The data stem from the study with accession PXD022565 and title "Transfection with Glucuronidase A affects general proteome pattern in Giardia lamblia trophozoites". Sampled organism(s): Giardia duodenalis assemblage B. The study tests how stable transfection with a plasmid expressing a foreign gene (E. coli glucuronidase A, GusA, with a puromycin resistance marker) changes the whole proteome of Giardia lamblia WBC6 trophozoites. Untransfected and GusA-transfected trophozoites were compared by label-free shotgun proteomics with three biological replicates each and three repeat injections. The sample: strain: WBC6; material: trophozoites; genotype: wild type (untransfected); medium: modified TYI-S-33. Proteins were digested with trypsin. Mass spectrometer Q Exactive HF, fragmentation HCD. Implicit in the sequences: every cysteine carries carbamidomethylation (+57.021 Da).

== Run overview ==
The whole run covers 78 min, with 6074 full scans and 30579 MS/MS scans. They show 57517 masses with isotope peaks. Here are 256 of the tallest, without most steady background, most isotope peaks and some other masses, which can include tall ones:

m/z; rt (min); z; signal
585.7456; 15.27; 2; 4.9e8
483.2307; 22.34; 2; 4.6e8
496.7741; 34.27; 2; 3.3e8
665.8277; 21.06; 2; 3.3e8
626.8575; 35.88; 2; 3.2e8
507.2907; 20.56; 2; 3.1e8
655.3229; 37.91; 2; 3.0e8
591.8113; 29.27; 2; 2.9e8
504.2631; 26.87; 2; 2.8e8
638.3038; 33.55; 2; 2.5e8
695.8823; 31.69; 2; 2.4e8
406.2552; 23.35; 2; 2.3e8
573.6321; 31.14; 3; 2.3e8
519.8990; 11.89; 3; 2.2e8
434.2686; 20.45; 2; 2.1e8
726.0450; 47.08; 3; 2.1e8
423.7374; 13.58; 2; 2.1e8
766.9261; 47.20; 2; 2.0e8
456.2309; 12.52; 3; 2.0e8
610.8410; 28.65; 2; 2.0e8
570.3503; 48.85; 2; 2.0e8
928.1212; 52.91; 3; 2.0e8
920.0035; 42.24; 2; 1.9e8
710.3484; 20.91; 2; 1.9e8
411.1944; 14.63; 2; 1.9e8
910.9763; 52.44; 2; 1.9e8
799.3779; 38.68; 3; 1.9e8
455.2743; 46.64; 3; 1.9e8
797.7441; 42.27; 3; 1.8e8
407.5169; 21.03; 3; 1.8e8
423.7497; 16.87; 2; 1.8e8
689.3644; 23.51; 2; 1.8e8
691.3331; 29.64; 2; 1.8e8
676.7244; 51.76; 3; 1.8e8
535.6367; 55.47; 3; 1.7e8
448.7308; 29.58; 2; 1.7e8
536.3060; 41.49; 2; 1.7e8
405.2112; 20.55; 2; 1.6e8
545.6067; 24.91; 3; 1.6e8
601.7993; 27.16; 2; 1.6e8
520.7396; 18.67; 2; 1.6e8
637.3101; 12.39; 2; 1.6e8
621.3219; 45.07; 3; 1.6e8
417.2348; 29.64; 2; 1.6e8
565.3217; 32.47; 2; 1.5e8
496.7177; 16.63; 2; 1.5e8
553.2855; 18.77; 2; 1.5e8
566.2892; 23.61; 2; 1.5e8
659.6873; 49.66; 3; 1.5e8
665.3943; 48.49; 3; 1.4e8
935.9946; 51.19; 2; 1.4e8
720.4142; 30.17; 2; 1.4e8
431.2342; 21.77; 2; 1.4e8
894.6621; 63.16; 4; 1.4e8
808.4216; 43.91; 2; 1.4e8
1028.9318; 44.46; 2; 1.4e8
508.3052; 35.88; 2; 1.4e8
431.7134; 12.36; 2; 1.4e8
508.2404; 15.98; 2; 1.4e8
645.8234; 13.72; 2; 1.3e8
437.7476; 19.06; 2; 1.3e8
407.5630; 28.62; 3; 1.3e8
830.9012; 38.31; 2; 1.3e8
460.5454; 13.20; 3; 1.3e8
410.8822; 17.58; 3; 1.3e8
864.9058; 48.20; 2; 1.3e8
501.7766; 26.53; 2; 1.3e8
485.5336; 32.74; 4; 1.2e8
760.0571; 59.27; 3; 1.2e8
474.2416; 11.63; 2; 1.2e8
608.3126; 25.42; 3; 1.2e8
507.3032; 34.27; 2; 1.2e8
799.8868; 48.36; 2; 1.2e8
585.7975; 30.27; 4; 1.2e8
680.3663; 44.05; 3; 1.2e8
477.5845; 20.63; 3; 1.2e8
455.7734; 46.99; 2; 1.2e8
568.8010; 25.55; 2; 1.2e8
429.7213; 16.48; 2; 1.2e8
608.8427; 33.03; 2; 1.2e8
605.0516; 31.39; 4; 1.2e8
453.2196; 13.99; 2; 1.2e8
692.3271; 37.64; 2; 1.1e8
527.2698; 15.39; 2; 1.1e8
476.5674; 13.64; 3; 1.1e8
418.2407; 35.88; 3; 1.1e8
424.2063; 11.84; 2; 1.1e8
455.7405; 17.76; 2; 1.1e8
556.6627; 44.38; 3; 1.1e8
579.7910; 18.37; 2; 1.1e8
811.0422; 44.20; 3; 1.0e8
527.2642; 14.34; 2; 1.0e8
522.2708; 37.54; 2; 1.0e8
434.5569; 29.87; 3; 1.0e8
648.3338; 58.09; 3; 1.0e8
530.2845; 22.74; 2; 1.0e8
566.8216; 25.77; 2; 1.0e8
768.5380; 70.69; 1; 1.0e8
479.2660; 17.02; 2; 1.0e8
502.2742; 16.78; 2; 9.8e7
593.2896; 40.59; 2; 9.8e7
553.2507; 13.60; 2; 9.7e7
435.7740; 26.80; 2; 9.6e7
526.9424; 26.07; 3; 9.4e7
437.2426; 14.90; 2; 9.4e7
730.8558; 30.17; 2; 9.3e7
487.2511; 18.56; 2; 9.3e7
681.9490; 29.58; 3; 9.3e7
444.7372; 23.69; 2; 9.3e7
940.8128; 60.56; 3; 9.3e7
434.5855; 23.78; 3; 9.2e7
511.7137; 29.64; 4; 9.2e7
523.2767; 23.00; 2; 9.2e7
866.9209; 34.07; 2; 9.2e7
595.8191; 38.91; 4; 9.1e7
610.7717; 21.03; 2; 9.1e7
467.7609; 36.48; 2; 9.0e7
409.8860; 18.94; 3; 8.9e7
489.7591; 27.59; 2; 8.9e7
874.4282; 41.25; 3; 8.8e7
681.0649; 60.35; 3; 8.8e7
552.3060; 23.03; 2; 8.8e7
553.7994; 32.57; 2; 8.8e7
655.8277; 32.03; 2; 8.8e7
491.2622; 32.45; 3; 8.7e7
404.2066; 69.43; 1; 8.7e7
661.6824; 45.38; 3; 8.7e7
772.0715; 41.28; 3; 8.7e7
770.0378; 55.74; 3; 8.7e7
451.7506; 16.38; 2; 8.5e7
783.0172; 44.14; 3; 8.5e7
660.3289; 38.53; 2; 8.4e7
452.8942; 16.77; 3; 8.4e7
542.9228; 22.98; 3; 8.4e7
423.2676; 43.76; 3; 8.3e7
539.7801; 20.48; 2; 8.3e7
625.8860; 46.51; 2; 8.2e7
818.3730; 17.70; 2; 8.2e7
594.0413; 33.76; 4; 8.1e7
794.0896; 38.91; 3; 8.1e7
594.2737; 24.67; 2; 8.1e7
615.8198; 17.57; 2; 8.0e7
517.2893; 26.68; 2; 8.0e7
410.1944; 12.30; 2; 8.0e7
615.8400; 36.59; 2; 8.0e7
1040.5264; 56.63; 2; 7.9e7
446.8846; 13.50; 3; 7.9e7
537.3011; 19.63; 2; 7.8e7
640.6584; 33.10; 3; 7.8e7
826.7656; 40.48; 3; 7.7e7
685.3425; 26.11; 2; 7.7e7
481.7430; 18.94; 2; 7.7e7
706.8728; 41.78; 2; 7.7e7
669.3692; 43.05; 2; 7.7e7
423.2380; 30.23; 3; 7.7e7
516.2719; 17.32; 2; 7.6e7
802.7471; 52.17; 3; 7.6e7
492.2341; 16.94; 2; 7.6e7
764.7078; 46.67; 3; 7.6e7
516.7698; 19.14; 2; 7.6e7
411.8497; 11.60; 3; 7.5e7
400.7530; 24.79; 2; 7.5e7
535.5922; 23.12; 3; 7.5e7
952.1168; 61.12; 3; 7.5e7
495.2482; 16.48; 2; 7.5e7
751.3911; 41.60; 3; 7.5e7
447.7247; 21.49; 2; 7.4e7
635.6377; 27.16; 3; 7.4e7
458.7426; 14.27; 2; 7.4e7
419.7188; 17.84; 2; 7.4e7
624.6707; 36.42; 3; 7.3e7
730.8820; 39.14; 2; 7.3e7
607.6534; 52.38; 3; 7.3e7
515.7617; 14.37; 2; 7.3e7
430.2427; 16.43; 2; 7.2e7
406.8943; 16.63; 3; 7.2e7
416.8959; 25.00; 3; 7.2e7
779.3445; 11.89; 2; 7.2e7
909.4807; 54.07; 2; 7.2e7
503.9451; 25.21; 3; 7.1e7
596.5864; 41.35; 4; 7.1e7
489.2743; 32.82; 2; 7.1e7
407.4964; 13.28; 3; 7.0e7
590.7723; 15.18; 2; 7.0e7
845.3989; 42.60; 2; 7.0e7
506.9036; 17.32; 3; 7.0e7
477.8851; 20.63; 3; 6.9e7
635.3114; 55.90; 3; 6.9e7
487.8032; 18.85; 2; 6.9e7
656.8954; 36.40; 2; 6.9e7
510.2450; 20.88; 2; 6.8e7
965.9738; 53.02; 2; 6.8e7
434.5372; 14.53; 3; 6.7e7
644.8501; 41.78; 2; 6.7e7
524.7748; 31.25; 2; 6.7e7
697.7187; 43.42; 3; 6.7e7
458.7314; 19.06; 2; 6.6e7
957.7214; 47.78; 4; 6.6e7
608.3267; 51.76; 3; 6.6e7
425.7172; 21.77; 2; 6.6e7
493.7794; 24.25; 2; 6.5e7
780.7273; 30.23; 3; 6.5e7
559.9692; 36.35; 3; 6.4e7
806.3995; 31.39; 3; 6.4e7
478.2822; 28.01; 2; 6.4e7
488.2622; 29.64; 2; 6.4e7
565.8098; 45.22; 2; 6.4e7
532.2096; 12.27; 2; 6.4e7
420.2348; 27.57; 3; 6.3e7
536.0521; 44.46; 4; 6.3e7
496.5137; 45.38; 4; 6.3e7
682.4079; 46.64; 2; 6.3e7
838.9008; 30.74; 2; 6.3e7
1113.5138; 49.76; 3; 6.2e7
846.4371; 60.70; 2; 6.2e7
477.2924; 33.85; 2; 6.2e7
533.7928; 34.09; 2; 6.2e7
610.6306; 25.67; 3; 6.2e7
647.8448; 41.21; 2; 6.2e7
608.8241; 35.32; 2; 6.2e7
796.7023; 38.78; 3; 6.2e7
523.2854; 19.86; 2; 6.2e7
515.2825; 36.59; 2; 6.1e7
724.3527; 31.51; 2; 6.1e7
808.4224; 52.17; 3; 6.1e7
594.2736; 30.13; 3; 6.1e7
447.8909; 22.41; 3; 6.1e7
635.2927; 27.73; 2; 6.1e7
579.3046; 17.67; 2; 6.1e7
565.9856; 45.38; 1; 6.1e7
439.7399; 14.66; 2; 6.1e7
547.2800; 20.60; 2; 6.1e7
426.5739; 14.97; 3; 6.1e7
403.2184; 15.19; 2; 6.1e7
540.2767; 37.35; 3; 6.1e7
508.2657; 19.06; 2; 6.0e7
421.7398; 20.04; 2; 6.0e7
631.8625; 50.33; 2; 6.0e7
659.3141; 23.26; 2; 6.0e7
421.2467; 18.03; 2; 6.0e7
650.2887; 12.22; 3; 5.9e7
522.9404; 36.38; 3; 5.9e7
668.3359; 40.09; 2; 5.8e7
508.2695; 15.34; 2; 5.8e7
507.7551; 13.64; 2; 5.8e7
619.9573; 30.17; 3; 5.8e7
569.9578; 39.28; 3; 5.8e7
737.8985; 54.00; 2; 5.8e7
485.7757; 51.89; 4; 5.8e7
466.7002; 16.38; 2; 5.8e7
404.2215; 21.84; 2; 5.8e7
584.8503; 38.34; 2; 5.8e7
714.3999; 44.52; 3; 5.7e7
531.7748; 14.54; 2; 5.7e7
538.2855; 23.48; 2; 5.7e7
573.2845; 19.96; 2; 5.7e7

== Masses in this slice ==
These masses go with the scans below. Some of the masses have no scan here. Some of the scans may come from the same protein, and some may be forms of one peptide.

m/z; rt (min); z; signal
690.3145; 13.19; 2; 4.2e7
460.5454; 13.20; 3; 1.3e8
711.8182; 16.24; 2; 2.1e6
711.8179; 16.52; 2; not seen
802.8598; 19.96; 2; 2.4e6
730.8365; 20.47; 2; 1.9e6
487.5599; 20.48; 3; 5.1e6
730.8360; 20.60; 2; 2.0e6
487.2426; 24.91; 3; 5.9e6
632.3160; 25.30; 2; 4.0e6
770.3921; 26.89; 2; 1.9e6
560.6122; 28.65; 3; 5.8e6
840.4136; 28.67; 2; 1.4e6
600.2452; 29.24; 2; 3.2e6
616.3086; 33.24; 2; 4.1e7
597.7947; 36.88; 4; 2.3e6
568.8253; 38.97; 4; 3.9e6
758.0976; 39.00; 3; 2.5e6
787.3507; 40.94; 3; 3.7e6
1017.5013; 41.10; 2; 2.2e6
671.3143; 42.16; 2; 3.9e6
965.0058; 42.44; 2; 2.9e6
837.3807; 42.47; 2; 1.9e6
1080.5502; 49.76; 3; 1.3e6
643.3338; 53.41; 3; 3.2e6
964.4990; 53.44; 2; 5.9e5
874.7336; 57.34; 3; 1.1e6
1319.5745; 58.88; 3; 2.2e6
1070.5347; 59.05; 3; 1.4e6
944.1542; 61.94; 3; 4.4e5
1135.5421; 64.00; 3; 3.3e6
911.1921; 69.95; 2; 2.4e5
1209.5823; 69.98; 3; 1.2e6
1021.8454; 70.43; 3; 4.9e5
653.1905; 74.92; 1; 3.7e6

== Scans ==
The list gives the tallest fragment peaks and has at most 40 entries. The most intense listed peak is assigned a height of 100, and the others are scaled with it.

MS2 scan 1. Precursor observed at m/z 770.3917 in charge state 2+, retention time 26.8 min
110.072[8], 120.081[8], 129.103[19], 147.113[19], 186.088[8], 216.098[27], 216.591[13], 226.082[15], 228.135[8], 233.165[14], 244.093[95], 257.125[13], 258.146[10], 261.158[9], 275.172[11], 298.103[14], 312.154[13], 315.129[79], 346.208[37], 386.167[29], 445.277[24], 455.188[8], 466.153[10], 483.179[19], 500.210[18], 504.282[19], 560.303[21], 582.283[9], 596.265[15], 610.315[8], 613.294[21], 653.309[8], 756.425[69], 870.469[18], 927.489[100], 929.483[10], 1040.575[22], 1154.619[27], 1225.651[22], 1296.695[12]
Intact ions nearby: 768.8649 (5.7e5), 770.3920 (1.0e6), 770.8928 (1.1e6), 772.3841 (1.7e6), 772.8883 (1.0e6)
Match: NEAANIGNPVDVAQK (high)
Explained peaks:
129.103,y_1-18
147.113,y_1
186.088,internal AN
216.098,a_2
226.082,b_2-18
228.135,internal NI
244.093,b_2
257.125,internal AAN
258.146,y_2-17
275.172,y_2
298.103,b_3-17
312.154,internal PVD
315.129,b_3
346.208,y_3
386.167,b_4
445.277,y_4
483.179,b_5-17
500.210,b_5
560.303,y_5
596.265,b_6-17
610.315,internal PVDVAQ
613.294,b_6
756.425,y_7
870.469,y_8
927.489,y_9
1040.575,y_10
1154.619,y_11
1225.651,y_12
1296.695,y_13

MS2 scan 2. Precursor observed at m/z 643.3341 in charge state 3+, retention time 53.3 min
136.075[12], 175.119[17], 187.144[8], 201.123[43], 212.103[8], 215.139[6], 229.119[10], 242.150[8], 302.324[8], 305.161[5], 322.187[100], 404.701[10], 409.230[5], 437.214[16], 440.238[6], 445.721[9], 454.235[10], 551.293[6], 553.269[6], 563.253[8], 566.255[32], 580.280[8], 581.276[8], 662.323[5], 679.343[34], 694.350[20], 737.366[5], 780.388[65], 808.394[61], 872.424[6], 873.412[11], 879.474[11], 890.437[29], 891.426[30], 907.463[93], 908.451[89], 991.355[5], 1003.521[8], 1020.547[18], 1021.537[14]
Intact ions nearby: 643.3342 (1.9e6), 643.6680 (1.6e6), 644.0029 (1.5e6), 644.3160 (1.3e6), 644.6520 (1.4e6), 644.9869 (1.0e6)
Match: DIQSHLNVIQTLEDFR (high)
Explained peaks:
175.119,y_1
187.144,internal TL-28
201.123,a_2
215.139,internal TL
229.119,b_2
242.150,internal IQ
305.161,y_2-17
322.187,y_2
404.701,b_7^2
437.214,y_3
445.721,b_8-17^2
454.235,b_8^2
563.253,b_5-18
566.255,y_4
679.343,y_5
694.350,b_6
780.388,y_6
808.394,b_7
879.474,a_8
890.437,b_8-17
891.426,y_7-17
907.463,b_8
908.451,y_7
1003.521,b_9-17
1020.547,b_9
1021.537,y_8

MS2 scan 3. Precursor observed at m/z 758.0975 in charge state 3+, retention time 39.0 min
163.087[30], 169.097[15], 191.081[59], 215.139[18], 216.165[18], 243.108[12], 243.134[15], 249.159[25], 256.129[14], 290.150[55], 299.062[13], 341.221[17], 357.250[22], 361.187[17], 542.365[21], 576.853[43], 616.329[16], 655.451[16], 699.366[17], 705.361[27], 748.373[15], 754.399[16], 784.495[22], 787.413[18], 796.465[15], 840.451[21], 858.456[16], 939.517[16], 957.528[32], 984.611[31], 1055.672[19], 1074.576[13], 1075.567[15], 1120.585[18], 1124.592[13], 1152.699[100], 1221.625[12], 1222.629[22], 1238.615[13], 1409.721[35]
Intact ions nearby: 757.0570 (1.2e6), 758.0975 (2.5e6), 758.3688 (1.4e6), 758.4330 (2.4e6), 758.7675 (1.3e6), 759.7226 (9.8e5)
Match: EIVKDSVSVYPASIELGKPIK (fairly high)
Explained peaks:
169.097,internal PA
215.139,a_2
243.134,b_2
256.129,internal PAS
357.250,y_3
542.365,y_5
576.853,y_11^2
655.451,y_6
754.399,b_7-17
784.495,y_7
840.451,b_8-18
858.456,b_8
939.517,b_9-18
957.528,b_9
984.611,y_9
1120.585,b_10
1152.699,y_11

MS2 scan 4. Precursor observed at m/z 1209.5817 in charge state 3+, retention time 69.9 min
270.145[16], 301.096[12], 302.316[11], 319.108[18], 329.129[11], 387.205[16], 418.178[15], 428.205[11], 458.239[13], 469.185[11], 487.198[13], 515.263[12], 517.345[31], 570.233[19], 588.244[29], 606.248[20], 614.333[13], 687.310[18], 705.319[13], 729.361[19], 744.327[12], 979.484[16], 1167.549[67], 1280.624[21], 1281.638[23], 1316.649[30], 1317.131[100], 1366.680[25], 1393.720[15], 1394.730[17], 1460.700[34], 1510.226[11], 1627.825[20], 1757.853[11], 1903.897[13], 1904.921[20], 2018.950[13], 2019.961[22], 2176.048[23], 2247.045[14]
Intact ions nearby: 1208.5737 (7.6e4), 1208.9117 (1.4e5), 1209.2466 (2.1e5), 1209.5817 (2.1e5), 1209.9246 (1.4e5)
Match: TSVCSAVGMVPAAFAGVDFESFLIGMSEMDKLTR selected as M+3 (fairly high)
Explained peaks:
270.145,b_3-18
301.096,internal CSA-18
319.108,internal CSA
387.205,internal VGMV
418.178,internal VCSA
458.239,internal PAAFA
515.263,internal PAAFAG
517.345,y_4
588.244,b_6-18
606.248,b_6
687.310,b_7-18
705.319,b_7
744.327,b_8-18
979.484,y_8
1167.549,y_10
1280.624,y_11
1281.638,y_11 isotope
1316.649,y_24^2
1393.720,y_12
1394.730,y_12 isotope
1627.825,y_14
1903.897,y_16
2018.950,y_17
2019.961,y_17 isotope

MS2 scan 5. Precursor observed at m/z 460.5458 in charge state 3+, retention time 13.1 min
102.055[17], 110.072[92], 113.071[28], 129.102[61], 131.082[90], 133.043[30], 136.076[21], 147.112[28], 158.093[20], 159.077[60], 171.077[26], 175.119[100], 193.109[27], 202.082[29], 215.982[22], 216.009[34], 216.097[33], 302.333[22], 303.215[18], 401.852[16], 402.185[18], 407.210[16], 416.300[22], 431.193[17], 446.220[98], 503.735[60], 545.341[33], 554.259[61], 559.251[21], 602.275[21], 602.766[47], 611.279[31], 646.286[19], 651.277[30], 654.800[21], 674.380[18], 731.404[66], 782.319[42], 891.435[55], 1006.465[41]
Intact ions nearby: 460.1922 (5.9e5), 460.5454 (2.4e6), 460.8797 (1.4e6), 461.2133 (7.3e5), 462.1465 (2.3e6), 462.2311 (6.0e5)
Match: ASNTDCGEELKR (high)
Explained peaks:
102.055,imm. E
131.082,a_2
133.043,imm. C(cam)
158.093,y_1-17
159.077,b_2
175.119,y_1
202.082,internal SN
216.097,internal NT
303.215,y_2
416.300,y_3
446.220,y_7^2
503.735,y_8^2
545.341,y_4
554.259,y_9^2
602.275,y_10-18^2
602.766,y_10-17^2
611.279,y_10^2
646.286,y_11-17^2
654.800,y_11^2
674.380,y_5
731.404,y_6
891.435,y_7
1006.465,y_8

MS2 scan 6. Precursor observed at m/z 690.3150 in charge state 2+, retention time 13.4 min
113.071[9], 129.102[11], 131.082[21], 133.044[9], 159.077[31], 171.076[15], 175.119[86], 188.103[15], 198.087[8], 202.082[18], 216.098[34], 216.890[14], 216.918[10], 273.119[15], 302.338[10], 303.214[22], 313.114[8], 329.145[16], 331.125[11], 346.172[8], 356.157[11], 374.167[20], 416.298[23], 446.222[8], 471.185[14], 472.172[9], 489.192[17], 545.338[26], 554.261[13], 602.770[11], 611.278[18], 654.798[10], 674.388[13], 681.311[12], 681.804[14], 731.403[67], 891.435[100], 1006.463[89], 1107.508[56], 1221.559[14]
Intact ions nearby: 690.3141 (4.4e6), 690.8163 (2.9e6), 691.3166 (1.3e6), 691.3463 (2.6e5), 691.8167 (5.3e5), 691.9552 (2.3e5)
The same neutral mass as scan 5, in a different charge state and at about the same time. Shared peaks include scan 5's y_5, y_6, y_7, y_7^2, y_8, y_9^2, y_10^2 and y_11^2.
Match: ASNTDCGEELKR (high)
Explained peaks:
131.082,a_2
133.044,imm. C(cam)
159.077,b_2
175.119,y_1
188.103,internal NT-28
198.087,internal NT-18
202.082,internal SN
216.098,internal NT
273.119,b_3
303.214,y_2
313.114,internal NTD-18
331.125,internal NTD
346.172,a_4
356.157,b_4-18
374.167,b_4
416.298,y_3
446.222,y_7^2
471.185,b_5-18
472.172,b_5-17
489.192,b_5
545.338,y_4
554.261,y_9^2
602.770,y_10-17^2
611.278,y_10^2
654.798,y_11^2
674.388,y_5
681.311,precursor-18^2
681.804,precursor-17^2
731.403,y_6
891.435,y_7
1006.463,y_8
1107.508,y_9
1221.559,y_10

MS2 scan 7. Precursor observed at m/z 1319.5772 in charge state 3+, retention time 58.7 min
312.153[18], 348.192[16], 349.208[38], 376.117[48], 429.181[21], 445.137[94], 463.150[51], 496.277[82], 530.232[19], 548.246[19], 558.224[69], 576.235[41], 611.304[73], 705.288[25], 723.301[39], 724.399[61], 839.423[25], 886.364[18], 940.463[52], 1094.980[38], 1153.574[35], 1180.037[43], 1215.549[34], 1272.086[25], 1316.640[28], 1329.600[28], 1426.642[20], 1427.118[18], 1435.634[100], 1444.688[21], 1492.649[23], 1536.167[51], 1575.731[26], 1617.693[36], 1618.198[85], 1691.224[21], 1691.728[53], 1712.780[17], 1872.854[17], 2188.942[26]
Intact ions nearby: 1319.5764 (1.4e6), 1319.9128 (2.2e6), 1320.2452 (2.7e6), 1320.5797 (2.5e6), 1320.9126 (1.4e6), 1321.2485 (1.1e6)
Match: DMESLFYSNPDDLAGLGCVCHMQYNVTDIDFTTK (high)
Explained peaks:
348.192,internal SLF
349.208,y_3
376.117,b_3
445.137,b_4-18
463.150,b_4
496.277,y_4
558.224,b_5-18
576.235,b_5
611.304,y_5
705.288,b_6-18
723.301,b_6
724.399,y_6
839.423,y_7
886.364,b_7
940.463,y_8
1094.980,y_18^2
1153.574,y_10
1180.037,y_20^2
1215.549,y_21^2
1272.086,y_22^2
1316.640,y_11
1329.600,y_23^2
1426.642,y_25-18^2
1427.118,y_25-17^2
1435.634,y_25^2
1444.688,y_12
1492.649,y_26^2
1536.167,y_27^2
1575.731,y_13
1617.693,y_28^2
1618.198,y_28^2 isotope
1691.224,y_29^2
1691.728,y_29^2 isotope
1712.780,y_14
1872.854,y_15
2188.942,y_18

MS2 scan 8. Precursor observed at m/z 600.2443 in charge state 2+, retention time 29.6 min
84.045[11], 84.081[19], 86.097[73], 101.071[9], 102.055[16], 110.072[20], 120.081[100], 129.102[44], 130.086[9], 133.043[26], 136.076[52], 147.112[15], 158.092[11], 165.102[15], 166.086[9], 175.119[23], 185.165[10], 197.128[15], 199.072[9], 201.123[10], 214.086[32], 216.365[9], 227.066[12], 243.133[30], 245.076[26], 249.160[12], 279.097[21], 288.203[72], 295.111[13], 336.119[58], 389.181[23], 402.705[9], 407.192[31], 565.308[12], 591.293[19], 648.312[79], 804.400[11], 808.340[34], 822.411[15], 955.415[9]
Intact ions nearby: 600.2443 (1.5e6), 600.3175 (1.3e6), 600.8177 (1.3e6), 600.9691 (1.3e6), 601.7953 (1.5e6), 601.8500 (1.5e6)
Match: EDFCGGMDIR (high)
Explained peaks:
84.045,imm. E-18
86.097,imm. L/I
102.055,a_1
120.081,imm. F
133.043,imm. C(cam)
158.092,y_1-17
175.119,y_1
227.066,b_2-18
245.076,b_2
288.203,y_2
591.293,y_5
648.312,y_6
808.340,y_7
955.415,y_8

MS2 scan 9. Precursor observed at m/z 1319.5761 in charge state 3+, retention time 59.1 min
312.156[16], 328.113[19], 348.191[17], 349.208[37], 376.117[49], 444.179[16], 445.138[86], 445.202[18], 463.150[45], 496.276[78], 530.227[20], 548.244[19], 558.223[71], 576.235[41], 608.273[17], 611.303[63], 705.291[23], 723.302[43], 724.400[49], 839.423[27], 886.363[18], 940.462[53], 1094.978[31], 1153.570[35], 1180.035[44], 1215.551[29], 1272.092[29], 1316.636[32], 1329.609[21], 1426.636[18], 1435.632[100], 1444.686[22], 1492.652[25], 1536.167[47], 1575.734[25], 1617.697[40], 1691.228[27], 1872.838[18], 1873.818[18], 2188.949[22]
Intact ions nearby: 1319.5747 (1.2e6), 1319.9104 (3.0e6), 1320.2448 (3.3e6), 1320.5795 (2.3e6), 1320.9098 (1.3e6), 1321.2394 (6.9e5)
The same precursor as scan 7 and at about the same time. The peaks in common include scan 7's y_21^2, y_22^2, y_23^2, y_25^2, y_26^2, y_27^2, y_28^2 and y_29^2.
Match: DMESLFYSNPDDLAGLGCVCHMQYNVTDIDFTTK (high)
Explained peaks:
328.113,internal PDD
348.191,internal SLF
349.208,y_3
376.117,b_3
445.138,b_4-18
463.150,b_4
496.276,y_4
558.223,b_5-18
576.235,b_5
611.303,y_5
705.291,b_6-18
723.302,b_6
724.400,y_6
839.423,y_7
886.363,b_7
940.462,y_8
1094.978,y_18^2
1153.570,y_10
1180.035,y_20^2
1215.551,y_21^2
1272.092,y_22^2
1316.636,y_11
1329.609,y_23^2
1426.636,y_25-18^2
1435.632,y_25^2
1444.686,y_12
1492.652,y_26^2
1536.167,y_27^2
1575.734,y_13
1617.697,y_28^2
1691.228,y_29^2
1872.838,y_15
2188.949,y_18

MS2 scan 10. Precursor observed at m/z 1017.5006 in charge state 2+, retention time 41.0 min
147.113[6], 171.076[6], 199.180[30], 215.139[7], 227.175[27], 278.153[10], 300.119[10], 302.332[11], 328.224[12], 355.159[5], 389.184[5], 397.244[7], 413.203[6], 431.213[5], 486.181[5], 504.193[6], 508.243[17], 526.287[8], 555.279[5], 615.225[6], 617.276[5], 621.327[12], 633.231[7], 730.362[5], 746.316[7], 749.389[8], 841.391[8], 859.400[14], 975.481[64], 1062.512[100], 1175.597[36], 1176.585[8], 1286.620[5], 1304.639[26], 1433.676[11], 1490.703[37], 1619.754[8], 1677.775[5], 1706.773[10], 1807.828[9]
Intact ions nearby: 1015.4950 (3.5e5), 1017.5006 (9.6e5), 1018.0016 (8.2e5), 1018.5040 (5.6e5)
Match: LITSEGEEISPEQLTEMK (high)
Explained peaks:
147.113,y_1
199.180,a_2
215.139,internal IT
227.175,b_2
278.153,y_2
328.224,b_3
355.159,internal PEQ
389.184,y_3-18
397.244,b_4-18
431.213,internal ITSE
508.243,y_4
526.287,b_5-18
621.327,y_5
730.362,b_7
749.389,y_6
841.391,b_8-18
859.400,b_8
975.481,y_8
1062.512,y_9
1175.597,y_10
1286.620,y_11-18
1304.639,y_11
1433.676,y_12
1490.703,y_13
1619.754,y_14
1706.773,y_15
1807.828,y_16

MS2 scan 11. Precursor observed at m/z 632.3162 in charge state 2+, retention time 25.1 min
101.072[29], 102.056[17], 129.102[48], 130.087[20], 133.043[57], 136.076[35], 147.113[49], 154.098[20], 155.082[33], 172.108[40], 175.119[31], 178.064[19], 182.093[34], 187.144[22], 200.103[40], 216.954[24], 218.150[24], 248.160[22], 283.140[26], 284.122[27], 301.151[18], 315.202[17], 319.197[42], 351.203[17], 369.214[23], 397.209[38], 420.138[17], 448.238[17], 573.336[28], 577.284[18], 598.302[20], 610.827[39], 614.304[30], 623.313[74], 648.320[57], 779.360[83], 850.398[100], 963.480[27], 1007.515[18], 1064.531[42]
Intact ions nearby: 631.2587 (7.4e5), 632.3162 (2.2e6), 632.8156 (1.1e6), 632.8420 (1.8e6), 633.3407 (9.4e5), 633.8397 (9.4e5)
Match: QATLAMAEETAK (high)
Explained peaks:
101.072,a_1
102.056,imm. E
129.102,y_1-18
130.087,y_1-17
147.113,y_1
172.108,a_2
182.093,b_2-18
200.103,b_2
218.150,y_2
283.140,b_3-18
284.122,b_3-17
301.151,b_3
319.197,y_3
397.209,b_4-17
448.238,y_4
577.284,y_5
598.302,b_6-18
623.313,precursor-18^2
648.320,y_6
779.360,y_7
850.398,y_8
963.480,y_9
1064.531,y_10

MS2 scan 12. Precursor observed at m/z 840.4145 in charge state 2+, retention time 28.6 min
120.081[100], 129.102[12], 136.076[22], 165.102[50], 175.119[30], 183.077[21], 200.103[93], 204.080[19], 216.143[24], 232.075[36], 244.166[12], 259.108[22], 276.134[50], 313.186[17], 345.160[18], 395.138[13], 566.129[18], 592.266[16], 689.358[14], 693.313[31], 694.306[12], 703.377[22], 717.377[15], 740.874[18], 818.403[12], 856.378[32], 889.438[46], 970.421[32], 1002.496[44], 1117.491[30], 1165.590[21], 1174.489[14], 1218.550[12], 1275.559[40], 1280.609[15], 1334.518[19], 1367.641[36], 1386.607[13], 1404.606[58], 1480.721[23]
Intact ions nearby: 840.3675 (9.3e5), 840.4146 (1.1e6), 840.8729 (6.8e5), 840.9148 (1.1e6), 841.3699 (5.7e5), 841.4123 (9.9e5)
Match: AQLSDYIADNAQKDK (high)
Explained peaks:
129.102,y_1-18
136.076,imm. Y
183.077,b_2-17
200.103,b_2
313.186,b_3
703.377,y_6
740.874,y_13^2
818.403,y_7
889.438,y_8
1165.590,y_10
1280.609,y_11
1367.641,y_12
1480.721,y_13

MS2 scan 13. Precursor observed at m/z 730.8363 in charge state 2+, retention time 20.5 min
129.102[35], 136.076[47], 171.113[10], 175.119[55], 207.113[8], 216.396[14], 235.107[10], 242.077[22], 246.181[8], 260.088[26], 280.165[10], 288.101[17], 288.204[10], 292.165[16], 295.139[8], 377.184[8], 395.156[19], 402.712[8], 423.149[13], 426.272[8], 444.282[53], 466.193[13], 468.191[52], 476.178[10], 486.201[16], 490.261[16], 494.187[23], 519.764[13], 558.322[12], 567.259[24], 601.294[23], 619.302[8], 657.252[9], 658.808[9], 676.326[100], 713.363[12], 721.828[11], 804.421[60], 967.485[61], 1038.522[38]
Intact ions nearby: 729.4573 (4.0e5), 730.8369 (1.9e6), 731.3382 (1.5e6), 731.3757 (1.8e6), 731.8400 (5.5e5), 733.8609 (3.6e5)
Match: GSDYAYKGELSDR (high)
Explained peaks:
136.076,imm. Y
175.119,y_1
207.113,internal YA-28
235.107,internal YA
242.077,b_3-18
260.088,b_3
292.165,internal YK
395.156,a_4
402.712,y_7^2
423.149,b_4
466.193,a_5
476.178,b_5-18
490.261,y_4
494.187,b_5
519.764,y_9^2
601.294,y_10^2
619.302,y_5
657.252,b_6
658.808,y_11^2
676.326,y_6
721.828,precursor-18^2
804.421,y_7
967.485,y_8
1038.522,y_9

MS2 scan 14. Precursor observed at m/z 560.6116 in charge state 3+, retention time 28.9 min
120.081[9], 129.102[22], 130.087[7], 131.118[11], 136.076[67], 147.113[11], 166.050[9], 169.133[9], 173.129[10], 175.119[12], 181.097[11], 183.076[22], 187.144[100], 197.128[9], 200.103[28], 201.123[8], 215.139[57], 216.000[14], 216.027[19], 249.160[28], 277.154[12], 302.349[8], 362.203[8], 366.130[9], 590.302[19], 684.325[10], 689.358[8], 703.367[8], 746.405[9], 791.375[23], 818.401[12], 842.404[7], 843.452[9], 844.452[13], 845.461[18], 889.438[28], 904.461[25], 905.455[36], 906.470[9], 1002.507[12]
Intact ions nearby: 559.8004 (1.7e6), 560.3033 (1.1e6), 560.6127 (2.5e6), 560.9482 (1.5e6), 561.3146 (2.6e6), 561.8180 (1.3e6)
The same neutral mass as scan 12, at another charge and at about the same time. The peaks in common include scan 12's b_2, y_6, y_7 and y_8.
Match: AQLSDYIADNAQKDK (high)
Explained peaks:
129.102,y_1-18
130.087,y_1-17
136.076,imm. Y
147.113,y_1
183.076,b_2-17
200.103,b_2
366.130,internal SDY
684.325,y_12^2
703.367,y_6
818.401,y_7
889.438,y_8

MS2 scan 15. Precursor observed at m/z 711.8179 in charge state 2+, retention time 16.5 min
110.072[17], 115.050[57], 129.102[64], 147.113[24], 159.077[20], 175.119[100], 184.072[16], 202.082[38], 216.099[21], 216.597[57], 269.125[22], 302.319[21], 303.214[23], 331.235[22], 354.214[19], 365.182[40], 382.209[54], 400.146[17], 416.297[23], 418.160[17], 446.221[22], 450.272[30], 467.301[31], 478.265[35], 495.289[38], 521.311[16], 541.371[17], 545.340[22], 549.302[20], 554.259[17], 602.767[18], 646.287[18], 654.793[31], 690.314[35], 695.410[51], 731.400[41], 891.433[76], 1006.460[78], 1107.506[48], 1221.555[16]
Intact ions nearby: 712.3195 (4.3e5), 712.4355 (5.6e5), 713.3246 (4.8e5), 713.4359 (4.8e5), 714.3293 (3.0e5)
Compared with scan 5, the neutral mass is about 43.01 Da heavier. Shared peaks include that scan's y_3, y_4, y_6, y_7, y_7^2, y_8, y_9^2 and y_11^2. Moved by the same mass: scan 5's b_2 to 202.082.
Match: (+43.01)-ASNTDCGEELKR (fairly high)
Explained peaks:
115.050,b_1
175.119,y_1
184.072,b_2-18
202.082,b_2
216.099,internal NT
303.214,y_2
400.146,b_4-17
416.297,y_3
446.221,y_7^2
545.340,y_4
554.259,y_9^2
602.767,y_10-17^2
646.287,y_11-17^2
654.793,y_11^2
731.400,y_6
891.433,y_7
1006.460,y_8
1107.506,y_9
1221.555,y_10

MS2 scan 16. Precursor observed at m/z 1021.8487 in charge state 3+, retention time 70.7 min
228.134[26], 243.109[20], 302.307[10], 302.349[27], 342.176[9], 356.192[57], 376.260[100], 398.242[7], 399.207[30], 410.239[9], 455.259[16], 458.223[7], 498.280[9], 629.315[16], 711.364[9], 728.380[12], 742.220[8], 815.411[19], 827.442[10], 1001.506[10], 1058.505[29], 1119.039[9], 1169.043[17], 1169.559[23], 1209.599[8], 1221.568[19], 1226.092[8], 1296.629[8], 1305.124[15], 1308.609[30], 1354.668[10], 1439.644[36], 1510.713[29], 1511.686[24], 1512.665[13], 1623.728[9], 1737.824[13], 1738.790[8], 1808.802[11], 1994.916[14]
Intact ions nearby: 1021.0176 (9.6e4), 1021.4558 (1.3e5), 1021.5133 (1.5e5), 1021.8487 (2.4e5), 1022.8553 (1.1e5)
Match: no reliable match

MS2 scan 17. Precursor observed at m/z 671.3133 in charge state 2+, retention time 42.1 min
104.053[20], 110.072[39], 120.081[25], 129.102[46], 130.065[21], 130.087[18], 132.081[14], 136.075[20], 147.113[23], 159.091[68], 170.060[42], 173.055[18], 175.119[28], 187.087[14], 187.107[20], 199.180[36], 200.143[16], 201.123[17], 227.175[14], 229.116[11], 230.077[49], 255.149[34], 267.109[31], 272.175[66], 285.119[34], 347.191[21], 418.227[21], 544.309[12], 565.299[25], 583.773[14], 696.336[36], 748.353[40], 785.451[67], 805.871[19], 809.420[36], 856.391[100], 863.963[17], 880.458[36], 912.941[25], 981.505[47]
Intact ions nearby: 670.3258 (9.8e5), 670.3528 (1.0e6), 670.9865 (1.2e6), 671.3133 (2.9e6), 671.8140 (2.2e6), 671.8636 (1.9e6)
Match: GDGMTALMFAAEK (high)
Explained peaks:
104.053,imm. M
120.081,imm. F
129.102,y_1-18
130.087,y_1-17
147.113,y_1
173.055,b_2
230.077,b_3
347.191,y_3
418.227,y_4
565.299,y_5
696.336,y_6
809.420,y_7
880.458,y_8
981.505,y_9

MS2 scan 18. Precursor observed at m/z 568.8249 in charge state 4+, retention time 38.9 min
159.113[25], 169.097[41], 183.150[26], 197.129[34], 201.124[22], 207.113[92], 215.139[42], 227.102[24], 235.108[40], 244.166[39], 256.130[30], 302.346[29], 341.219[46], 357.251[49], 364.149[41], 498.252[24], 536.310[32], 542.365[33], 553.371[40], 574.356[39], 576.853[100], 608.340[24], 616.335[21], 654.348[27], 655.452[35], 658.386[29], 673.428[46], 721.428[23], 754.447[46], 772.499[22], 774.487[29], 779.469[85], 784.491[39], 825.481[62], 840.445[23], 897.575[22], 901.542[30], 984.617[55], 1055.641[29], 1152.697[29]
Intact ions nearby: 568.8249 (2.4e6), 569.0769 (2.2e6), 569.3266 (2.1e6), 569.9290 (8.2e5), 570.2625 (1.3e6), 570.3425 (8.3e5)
The same neutral mass as scan 3, at another charge and at about the same time. The peaks in common include that scan's y_3, y_5, y_6, y_7, y_9, y_11 and y_11^2.
Match: EIVKDSVSVYPASIELGKPIK (fairly high)
Explained peaks:
215.139,a_2
256.130,internal PAS
357.251,y_3
498.252,internal PASIE
542.365,y_5
576.853,y_11^2
654.348,b_6-18
655.452,y_6
658.386,y_12^2
784.491,y_7
840.445,b_8-18
897.575,y_8
984.617,y_9
1055.641,y_10
1152.697,y_11

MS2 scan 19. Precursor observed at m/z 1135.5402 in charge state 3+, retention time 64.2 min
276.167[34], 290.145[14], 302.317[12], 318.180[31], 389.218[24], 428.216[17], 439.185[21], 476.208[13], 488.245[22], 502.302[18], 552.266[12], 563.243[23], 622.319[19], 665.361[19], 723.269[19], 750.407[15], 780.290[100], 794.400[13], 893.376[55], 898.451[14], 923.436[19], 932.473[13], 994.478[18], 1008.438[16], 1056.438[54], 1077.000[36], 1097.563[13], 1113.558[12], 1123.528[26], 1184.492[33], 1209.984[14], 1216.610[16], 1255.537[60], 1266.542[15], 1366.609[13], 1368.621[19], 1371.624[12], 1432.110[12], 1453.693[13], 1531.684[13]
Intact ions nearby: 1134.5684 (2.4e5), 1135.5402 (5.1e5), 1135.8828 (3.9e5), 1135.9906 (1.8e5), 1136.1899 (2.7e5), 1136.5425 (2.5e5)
Match: unassigned

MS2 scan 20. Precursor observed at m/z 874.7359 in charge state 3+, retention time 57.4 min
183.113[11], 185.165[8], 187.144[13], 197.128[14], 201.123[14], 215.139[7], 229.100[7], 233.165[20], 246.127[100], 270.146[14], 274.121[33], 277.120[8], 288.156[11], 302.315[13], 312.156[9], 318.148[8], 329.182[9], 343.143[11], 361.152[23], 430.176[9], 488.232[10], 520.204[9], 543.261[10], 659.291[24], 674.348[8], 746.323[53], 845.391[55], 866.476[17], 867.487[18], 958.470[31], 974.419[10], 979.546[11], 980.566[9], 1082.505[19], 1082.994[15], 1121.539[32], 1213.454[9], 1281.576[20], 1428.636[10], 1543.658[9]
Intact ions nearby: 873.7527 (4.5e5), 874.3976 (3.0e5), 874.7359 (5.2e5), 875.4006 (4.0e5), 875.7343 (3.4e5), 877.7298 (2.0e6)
Match: CLSSLIFEQDFCYIVSGCGTHK selected as M+1 (high)
Explained peaks:
183.113,internal LS-18
201.123,internal LS
246.127,a_2
270.146,internal LSS-18
274.121,b_2
277.120,internal FE
288.156,internal LSS
343.143,b_3-18
361.152,b_3
430.176,b_4-18
520.204,internal FEQD
543.261,b_5-18
659.291,y_6
674.348,b_6
746.323,y_7
845.391,y_8
958.470,y_9
974.419,y_16^2
1121.539,y_10
1281.576,y_11
1428.636,y_12
1543.658,y_13

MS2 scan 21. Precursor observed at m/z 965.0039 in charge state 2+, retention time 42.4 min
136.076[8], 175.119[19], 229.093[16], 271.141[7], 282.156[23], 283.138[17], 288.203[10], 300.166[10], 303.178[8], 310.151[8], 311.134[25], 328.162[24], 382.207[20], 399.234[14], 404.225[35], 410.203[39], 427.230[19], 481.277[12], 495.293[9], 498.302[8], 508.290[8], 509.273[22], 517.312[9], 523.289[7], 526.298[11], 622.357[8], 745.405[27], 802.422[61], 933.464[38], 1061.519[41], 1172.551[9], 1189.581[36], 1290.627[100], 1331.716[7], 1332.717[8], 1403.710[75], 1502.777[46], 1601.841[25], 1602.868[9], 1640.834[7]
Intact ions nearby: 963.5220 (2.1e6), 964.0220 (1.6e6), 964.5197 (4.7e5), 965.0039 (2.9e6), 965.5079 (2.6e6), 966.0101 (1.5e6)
Match: GNGVVVITQQMGPMITQR (high)
Explained peaks:
175.119,y_1
229.093,b_3
271.141,internal NGV
300.166,a_4
303.178,y_2
310.151,b_4-18
311.134,b_4-17
328.162,b_4
399.234,a_5
404.225,y_3
410.203,b_5-17
427.230,b_5
498.302,a_6
508.290,b_6-18
509.273,b_6-17
517.312,y_4
526.298,b_6
622.357,b_7-17
745.405,y_6
802.422,y_7
933.464,y_8
1061.519,y_9
1172.551,y_10-17
1189.581,y_10
1290.627,y_11
1403.710,y_12
1502.777,y_13
1601.841,y_14

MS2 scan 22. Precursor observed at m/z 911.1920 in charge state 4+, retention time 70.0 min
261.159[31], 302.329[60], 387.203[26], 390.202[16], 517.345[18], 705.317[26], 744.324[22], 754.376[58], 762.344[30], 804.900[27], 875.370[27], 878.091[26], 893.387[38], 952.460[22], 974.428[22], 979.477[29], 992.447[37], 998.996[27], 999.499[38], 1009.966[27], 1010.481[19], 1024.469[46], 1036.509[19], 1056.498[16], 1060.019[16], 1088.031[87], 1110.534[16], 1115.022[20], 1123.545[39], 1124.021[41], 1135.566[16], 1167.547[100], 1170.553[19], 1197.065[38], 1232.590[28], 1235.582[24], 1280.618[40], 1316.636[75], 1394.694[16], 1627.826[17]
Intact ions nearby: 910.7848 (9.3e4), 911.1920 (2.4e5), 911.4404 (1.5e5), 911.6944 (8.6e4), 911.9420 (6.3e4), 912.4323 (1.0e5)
Match: TSVCSAVGMVP(+15.99)AAFAGVDFESFLIGMSEMDKLTR selected as M+2 (medium); else TSVCSAVGM(+15.99)VPAAFAGVDFESFLIGMSEMDKLTR selected as M+2 (very low)
The peaks do not settle the modification site.
Explained peaks, assuming the first:
261.159,internal FL
387.203,internal VGMV
517.345,y_4
705.317,b_7
744.324,b_8-18
762.344,b_8
875.370,b_9-18
893.387,b_9
952.460,y_16^2
974.428,b_10-18
979.477,y_8
992.447,b_10
1009.966,y_17^2
1088.031,y_19^2
1110.534,y_9
1115.022,y_20-17^2
1123.545,y_20^2
1167.547,y_10
1197.065,y_21^2
1232.590,y_22^2
1280.618,y_11
1627.826,y_14

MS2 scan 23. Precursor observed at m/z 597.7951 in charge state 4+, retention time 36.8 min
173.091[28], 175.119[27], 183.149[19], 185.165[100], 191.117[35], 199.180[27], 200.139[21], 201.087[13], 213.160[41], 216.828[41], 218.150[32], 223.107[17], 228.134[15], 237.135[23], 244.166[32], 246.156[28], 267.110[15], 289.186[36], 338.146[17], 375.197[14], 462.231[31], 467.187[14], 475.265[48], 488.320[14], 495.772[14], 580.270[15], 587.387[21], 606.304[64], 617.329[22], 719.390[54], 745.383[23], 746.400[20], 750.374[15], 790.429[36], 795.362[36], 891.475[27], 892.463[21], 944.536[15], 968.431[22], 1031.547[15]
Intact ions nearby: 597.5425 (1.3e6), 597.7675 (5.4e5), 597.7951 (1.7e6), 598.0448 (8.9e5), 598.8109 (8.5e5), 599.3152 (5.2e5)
Match: VLAEHEAGSKDNGGMTALMWAAK selected as M+1 (fairly high); else VLAEHEAGSKDN(+0.98)GGMTALMWAAK (very low)
Either deamidation, or the instrument picked a heavier isotope.
Explained peaks, assuming the first:
173.091,internal TA
185.165,a_2
200.139,y_2-18
201.087,internal AE
213.160,b_2
218.150,y_2
267.110,internal EH
289.186,y_3
338.146,internal AEH
467.187,internal AEHE
475.265,y_4
606.304,y_5
719.390,y_6
750.374,b_7
790.429,y_7
891.475,y_8

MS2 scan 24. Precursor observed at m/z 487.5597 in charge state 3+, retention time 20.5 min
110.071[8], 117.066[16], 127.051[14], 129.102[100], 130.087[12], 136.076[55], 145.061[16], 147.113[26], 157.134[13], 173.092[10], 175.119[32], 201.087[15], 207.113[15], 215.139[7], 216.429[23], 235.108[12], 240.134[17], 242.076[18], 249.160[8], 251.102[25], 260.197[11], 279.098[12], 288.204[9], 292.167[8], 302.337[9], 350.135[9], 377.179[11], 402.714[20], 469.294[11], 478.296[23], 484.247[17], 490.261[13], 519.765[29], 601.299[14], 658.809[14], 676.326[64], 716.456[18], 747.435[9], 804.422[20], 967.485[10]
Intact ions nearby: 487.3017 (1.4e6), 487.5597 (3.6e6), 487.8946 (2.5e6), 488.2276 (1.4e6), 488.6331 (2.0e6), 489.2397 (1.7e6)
Same neutral mass as scan 13, at another charge and at about the same time. Recurring here: scan 13's y_4, y_6, y_7, y_7^2, y_8, y_9^2, y_10^2 and y_11^2.
Match: GSDYAYKGELSDR (high)
Explained peaks:
117.066,a_2
127.051,b_2-18
136.076,imm. Y
145.061,b_2
175.119,y_1
207.113,internal YA-28
235.108,internal YA
242.076,b_3-18
251.102,internal DY-28
279.098,internal DY
292.167,internal YK
350.135,internal DYA
377.179,y_3
402.714,y_7^2
484.247,y_8^2
490.261,y_4
519.765,y_9^2
601.299,y_10^2
658.809,y_11^2
676.326,y_6
804.422,y_7
967.485,y_8

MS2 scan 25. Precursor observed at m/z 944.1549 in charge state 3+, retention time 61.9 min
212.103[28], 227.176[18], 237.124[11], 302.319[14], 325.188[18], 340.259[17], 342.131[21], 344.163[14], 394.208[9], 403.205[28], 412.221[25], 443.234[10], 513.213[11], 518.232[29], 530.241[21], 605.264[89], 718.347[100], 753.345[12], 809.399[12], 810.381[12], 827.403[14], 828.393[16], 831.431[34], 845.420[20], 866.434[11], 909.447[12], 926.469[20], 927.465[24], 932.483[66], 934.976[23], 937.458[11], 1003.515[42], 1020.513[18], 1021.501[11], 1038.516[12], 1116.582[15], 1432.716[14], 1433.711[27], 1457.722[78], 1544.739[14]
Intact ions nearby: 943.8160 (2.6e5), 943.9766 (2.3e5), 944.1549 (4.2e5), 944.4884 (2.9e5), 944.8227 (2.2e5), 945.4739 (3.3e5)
Match: AMNNVTTLVP(+15.99)NLSPDELATILSDNNR selected as M+2 (fairly high)
Explained peaks:
227.176,internal IL
342.131,internal PDE
403.205,y_3
412.221,internal NLSP
513.213,b_5-17
518.232,y_4
530.241,b_5
605.264,y_5
718.347,y_6
827.403,b_8-18
828.393,b_8-17
831.431,y_7
845.420,b_8
926.469,b_9-18
927.465,b_9-17
932.483,y_8
1003.515,y_9
1457.722,y_13

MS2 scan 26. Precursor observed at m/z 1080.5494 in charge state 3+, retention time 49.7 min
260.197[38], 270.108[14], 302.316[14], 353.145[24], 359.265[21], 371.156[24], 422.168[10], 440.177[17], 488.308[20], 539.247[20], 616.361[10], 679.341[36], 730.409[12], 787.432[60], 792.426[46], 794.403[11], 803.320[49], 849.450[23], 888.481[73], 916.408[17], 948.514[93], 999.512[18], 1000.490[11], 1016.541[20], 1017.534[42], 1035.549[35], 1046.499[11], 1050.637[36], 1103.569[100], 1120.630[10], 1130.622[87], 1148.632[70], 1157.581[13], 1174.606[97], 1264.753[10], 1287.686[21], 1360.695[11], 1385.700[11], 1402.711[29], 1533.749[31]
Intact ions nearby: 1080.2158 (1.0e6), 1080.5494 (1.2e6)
Match: ILADHEIGVSLPDGTSVMDIASQTGNQEVIK selected as M+2 (high)
Explained peaks:
260.197,y_2
270.108,internal PDG
359.265,y_3
371.156,internal PDGT
488.308,y_4
616.361,y_5
679.341,b_6
730.409,y_6
787.432,y_7
792.426,b_7
794.403,b_16-18^2
849.450,b_8
888.481,y_8
948.514,b_9
999.512,y_9-17
1016.541,y_9
1017.534,b_10-18
1035.549,b_10
1103.569,y_10
1120.630,a_11
1130.622,b_11-18
1148.632,b_11
1157.581,y_11-17
1174.606,y_11
1287.686,y_12
1385.700,y_13-17
1402.711,y_13
1533.749,y_14

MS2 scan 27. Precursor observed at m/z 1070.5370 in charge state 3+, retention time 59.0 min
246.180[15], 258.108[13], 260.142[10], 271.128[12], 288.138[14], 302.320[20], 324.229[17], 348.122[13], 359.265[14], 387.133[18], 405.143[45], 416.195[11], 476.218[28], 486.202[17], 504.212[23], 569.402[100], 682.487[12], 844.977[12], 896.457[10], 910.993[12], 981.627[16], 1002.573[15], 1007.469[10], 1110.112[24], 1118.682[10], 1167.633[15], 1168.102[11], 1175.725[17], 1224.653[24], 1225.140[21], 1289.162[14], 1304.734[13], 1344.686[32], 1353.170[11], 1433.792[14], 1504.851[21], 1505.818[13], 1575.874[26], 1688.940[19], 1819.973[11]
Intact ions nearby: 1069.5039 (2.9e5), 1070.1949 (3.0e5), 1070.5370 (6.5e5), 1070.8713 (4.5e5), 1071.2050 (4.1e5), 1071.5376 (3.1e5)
Match: SEMGVQENDGGTALMLAAEEGHADIIPLLVK selected as M+1 (high)
Explained peaks:
246.180,y_2
258.108,internal QE
288.138,internal MGV
324.229,internal IIP
348.122,b_3
359.265,y_3
387.133,b_4-18
405.143,b_4
416.195,internal MGVQ
476.218,a_5
486.202,b_5-18
504.212,b_5
569.402,y_5
682.487,y_6
844.977,y_16^2
981.627,y_9
1002.573,y_19^2
1110.112,y_22^2
1118.682,y_10
1167.633,y_23^2
1175.725,y_11
1224.653,y_24^2
1289.162,y_25^2
1304.734,y_12
1344.686,y_26-17^2
1353.170,y_26^2
1433.792,y_13
1504.851,y_14
1575.874,y_15
1688.940,y_16
1819.973,y_17

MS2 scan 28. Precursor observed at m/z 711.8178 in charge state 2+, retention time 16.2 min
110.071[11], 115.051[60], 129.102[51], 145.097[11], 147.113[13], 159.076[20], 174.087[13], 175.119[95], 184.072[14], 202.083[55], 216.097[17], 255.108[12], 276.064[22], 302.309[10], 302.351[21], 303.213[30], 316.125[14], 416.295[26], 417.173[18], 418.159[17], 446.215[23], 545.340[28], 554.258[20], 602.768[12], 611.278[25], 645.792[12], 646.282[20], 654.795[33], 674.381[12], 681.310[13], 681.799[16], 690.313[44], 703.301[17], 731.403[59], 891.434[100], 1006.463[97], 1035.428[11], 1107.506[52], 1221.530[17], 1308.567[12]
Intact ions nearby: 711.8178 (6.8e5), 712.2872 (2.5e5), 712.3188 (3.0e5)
Same precursor as scan 15 and at about the same time. Shared peaks include scan 15's y_4, y_6, y_7, y_7^2, y_8, y_9, y_9^2 and y_11^2.
Match: (+43.01)-ASNTDCGEELKR (fairly high)
Explained peaks:
115.051,b_1
174.087,a_2
175.119,y_1
184.072,b_2-18
202.083,b_2
216.097,internal NT
276.064,internal DC
303.213,y_2
316.125,b_3
416.295,y_3
417.173,b_4
418.159,internal SNTD
446.215,y_7^2
545.340,y_4
554.258,y_9^2
602.768,y_10-17^2
611.278,y_10^2
645.792,y_11-18^2
646.282,y_11-17^2
654.795,y_11^2
674.381,y_5
703.301,precursor-17^2
731.403,y_6
891.434,y_7
1006.463,y_8
1107.506,y_9

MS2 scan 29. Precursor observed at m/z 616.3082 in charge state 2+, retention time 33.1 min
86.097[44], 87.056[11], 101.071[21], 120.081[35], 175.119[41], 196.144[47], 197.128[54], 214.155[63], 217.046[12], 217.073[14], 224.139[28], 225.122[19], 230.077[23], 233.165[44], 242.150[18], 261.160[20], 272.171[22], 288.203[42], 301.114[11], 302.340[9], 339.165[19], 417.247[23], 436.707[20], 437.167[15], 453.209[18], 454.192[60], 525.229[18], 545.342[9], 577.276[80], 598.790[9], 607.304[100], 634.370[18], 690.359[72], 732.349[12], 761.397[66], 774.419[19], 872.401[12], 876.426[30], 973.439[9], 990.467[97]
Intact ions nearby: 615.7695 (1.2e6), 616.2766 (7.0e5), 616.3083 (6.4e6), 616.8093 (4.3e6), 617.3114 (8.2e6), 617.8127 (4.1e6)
Match: QLNDALCELR (high)
Explained peaks:
86.097,imm. L/I
87.056,imm. N
101.071,a_1
175.119,y_1
214.155,a_2
224.139,b_2-18
225.122,b_2-17
230.077,internal ND
242.150,b_2
288.203,y_2
301.114,internal NDA
339.165,b_3-17
417.247,y_3
453.209,b_4-18
454.192,b_4-17
525.229,b_5-17
577.276,y_4
607.304,precursor-18^2
690.359,y_5
761.397,y_6
876.426,y_7
973.439,y_8-17
990.467,y_8

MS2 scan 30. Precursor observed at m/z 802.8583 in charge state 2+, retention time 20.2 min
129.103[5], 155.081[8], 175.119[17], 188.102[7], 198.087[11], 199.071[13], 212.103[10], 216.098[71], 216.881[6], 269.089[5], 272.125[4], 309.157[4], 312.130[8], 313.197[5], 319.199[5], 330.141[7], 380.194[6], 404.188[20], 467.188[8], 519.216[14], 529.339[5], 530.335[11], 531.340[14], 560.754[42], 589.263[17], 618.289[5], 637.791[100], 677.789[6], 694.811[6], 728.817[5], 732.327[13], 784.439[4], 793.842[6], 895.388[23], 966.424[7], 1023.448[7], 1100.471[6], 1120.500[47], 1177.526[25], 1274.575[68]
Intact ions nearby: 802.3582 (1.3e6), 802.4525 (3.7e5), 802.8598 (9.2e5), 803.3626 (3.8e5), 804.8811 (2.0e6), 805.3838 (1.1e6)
Match: NTNPGPGAYNVDNDR selected as M+1 (high)
Explained peaks:
155.081,internal PG
175.119,y_1
188.102,a_2
198.087,b_2-18
199.071,b_2-17
212.103,internal NP
216.098,b_2
309.157,internal PGPG
312.130,b_3-18
330.141,b_3
380.194,internal PGPGA
404.188,y_3
467.188,b_5-17
519.216,y_4
560.754,y_10^2
589.263,y_11^2
618.289,y_5
637.791,y_12^2
694.811,y_13^2
732.327,y_6
793.842,precursor-17^2
895.388,y_7
966.424,y_8
1023.448,y_9
1120.500,y_10
1177.526,y_11
1274.575,y_12

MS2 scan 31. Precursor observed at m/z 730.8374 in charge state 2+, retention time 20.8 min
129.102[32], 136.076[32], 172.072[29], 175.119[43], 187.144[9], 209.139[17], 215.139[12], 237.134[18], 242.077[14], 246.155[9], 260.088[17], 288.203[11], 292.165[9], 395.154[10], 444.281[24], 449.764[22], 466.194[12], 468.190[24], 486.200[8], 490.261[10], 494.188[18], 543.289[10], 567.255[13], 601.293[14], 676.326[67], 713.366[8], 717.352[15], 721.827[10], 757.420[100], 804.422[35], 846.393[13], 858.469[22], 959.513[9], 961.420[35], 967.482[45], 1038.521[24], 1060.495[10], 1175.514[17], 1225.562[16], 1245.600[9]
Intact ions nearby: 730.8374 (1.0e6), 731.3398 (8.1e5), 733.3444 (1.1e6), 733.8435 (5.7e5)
Same precursor as scan 13 and at about the same time. Recurring here: scan 13's b_5, y_1, y_4, y_6, y_7, y_8, y_9 and y_10^2.
Match: GSDYAYKGELSDR (high)
Explained peaks:
136.076,imm. Y
175.119,y_1
242.077,b_3-18
260.088,b_3
466.194,a_5
490.261,y_4
494.188,b_5
601.293,y_10^2
676.326,y_6
721.827,precursor-18^2
804.422,y_7
967.482,y_8
1038.521,y_9

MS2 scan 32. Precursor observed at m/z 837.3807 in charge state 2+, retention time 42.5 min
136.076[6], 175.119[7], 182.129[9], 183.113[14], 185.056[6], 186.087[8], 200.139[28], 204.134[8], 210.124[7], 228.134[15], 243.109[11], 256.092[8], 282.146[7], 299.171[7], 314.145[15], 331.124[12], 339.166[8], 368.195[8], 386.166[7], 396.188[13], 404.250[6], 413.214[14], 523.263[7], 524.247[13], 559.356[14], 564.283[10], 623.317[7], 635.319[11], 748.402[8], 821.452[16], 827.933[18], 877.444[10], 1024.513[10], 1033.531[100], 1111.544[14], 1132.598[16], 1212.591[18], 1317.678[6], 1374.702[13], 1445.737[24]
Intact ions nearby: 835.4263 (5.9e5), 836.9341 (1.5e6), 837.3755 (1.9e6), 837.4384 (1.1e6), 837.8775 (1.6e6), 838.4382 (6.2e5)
Match: DSAGMTSFELACSLGK (high)
Explained peaks:
185.056,b_2-18
204.134,y_2
256.092,b_3-18
331.124,b_4
404.250,y_4
564.283,y_5
635.319,y_6
748.402,y_7
877.444,y_8
1024.513,y_9
1111.544,y_10
1212.591,y_11
Another precursor seems to contribute: QVAGGQVPDFDVLATR (2+), giving y_1 175.119, b_2 228.134, b_3 299.171, b_5 413.214, y_5 559.356, y_7 821.452, y_9 1033.531, y_10 1132.598, y_12 1317.678, y_13 1374.702, y_14 1445.737

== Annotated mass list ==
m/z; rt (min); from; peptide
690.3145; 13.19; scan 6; ASNTDCGEELKR
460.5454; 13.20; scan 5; ASNTDCGEELKR
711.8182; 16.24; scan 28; (+43.01)-ASNTDCGEELKR
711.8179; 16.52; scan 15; (+43.01)-ASNTDCGEELKR
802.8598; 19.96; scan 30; NTNPGPGAYNVDNDR selected as M+1
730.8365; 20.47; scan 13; GSDYAYKGELSDR
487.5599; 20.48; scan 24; GSDYAYKGELSDR
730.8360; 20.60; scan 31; GSDYAYKGELSDR
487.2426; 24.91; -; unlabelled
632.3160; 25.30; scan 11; QATLAMAEETAK
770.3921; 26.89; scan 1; NEAANIGNPVDVAQK
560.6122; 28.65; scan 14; AQLSDYIADNAQKDK
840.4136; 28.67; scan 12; AQLSDYIADNAQKDK
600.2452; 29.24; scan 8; EDFCGGMDIR
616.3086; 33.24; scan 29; QLNDALCELR
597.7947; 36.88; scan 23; VLAEHEAGSKDNGGMTALMWAAK selected as M+1
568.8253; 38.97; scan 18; EIVKDSVSVYPASIELGKPIK
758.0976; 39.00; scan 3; EIVKDSVSVYPASIELGKPIK
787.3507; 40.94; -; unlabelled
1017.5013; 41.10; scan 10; LITSEGEEISPEQLTEMK
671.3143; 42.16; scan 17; GDGMTALMFAAEK
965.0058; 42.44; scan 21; GNGVVVITQQMGPMITQR
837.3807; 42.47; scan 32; DSAGMTSFELACSLGK
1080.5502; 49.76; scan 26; ILADHEIGVSLPDGTSVMDIASQTGNQEVIK selected as M+2
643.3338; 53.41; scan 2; DIQSHLNVIQTLEDFR
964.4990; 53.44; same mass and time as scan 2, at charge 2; DIQSHLNVIQTLEDFR
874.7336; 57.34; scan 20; CLSSLIFEQDFCYIVSGCGTHK selected as M+1
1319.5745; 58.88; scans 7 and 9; DMESLFYSNPDDLAGLGCVCHMQYNVTDIDFTTK
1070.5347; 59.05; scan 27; SEMGVQENDGGTALMLAAEEGHADIIPLLVK selected as M+1
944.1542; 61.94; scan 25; AMNNVTTLVP(+15.99)NLSPDELATILSDNNR selected as M+2
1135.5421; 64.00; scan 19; unlabelled
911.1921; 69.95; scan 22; TSVCSAVGMVP(+15.99)AAFAGVDFESFLIGMSEMDKLTR selected as M+2 (site uncertain)
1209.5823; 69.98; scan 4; TSVCSAVGMVPAAFAGVDFESFLIGMSEMDKLTR selected as M+3
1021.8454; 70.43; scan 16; unlabelled
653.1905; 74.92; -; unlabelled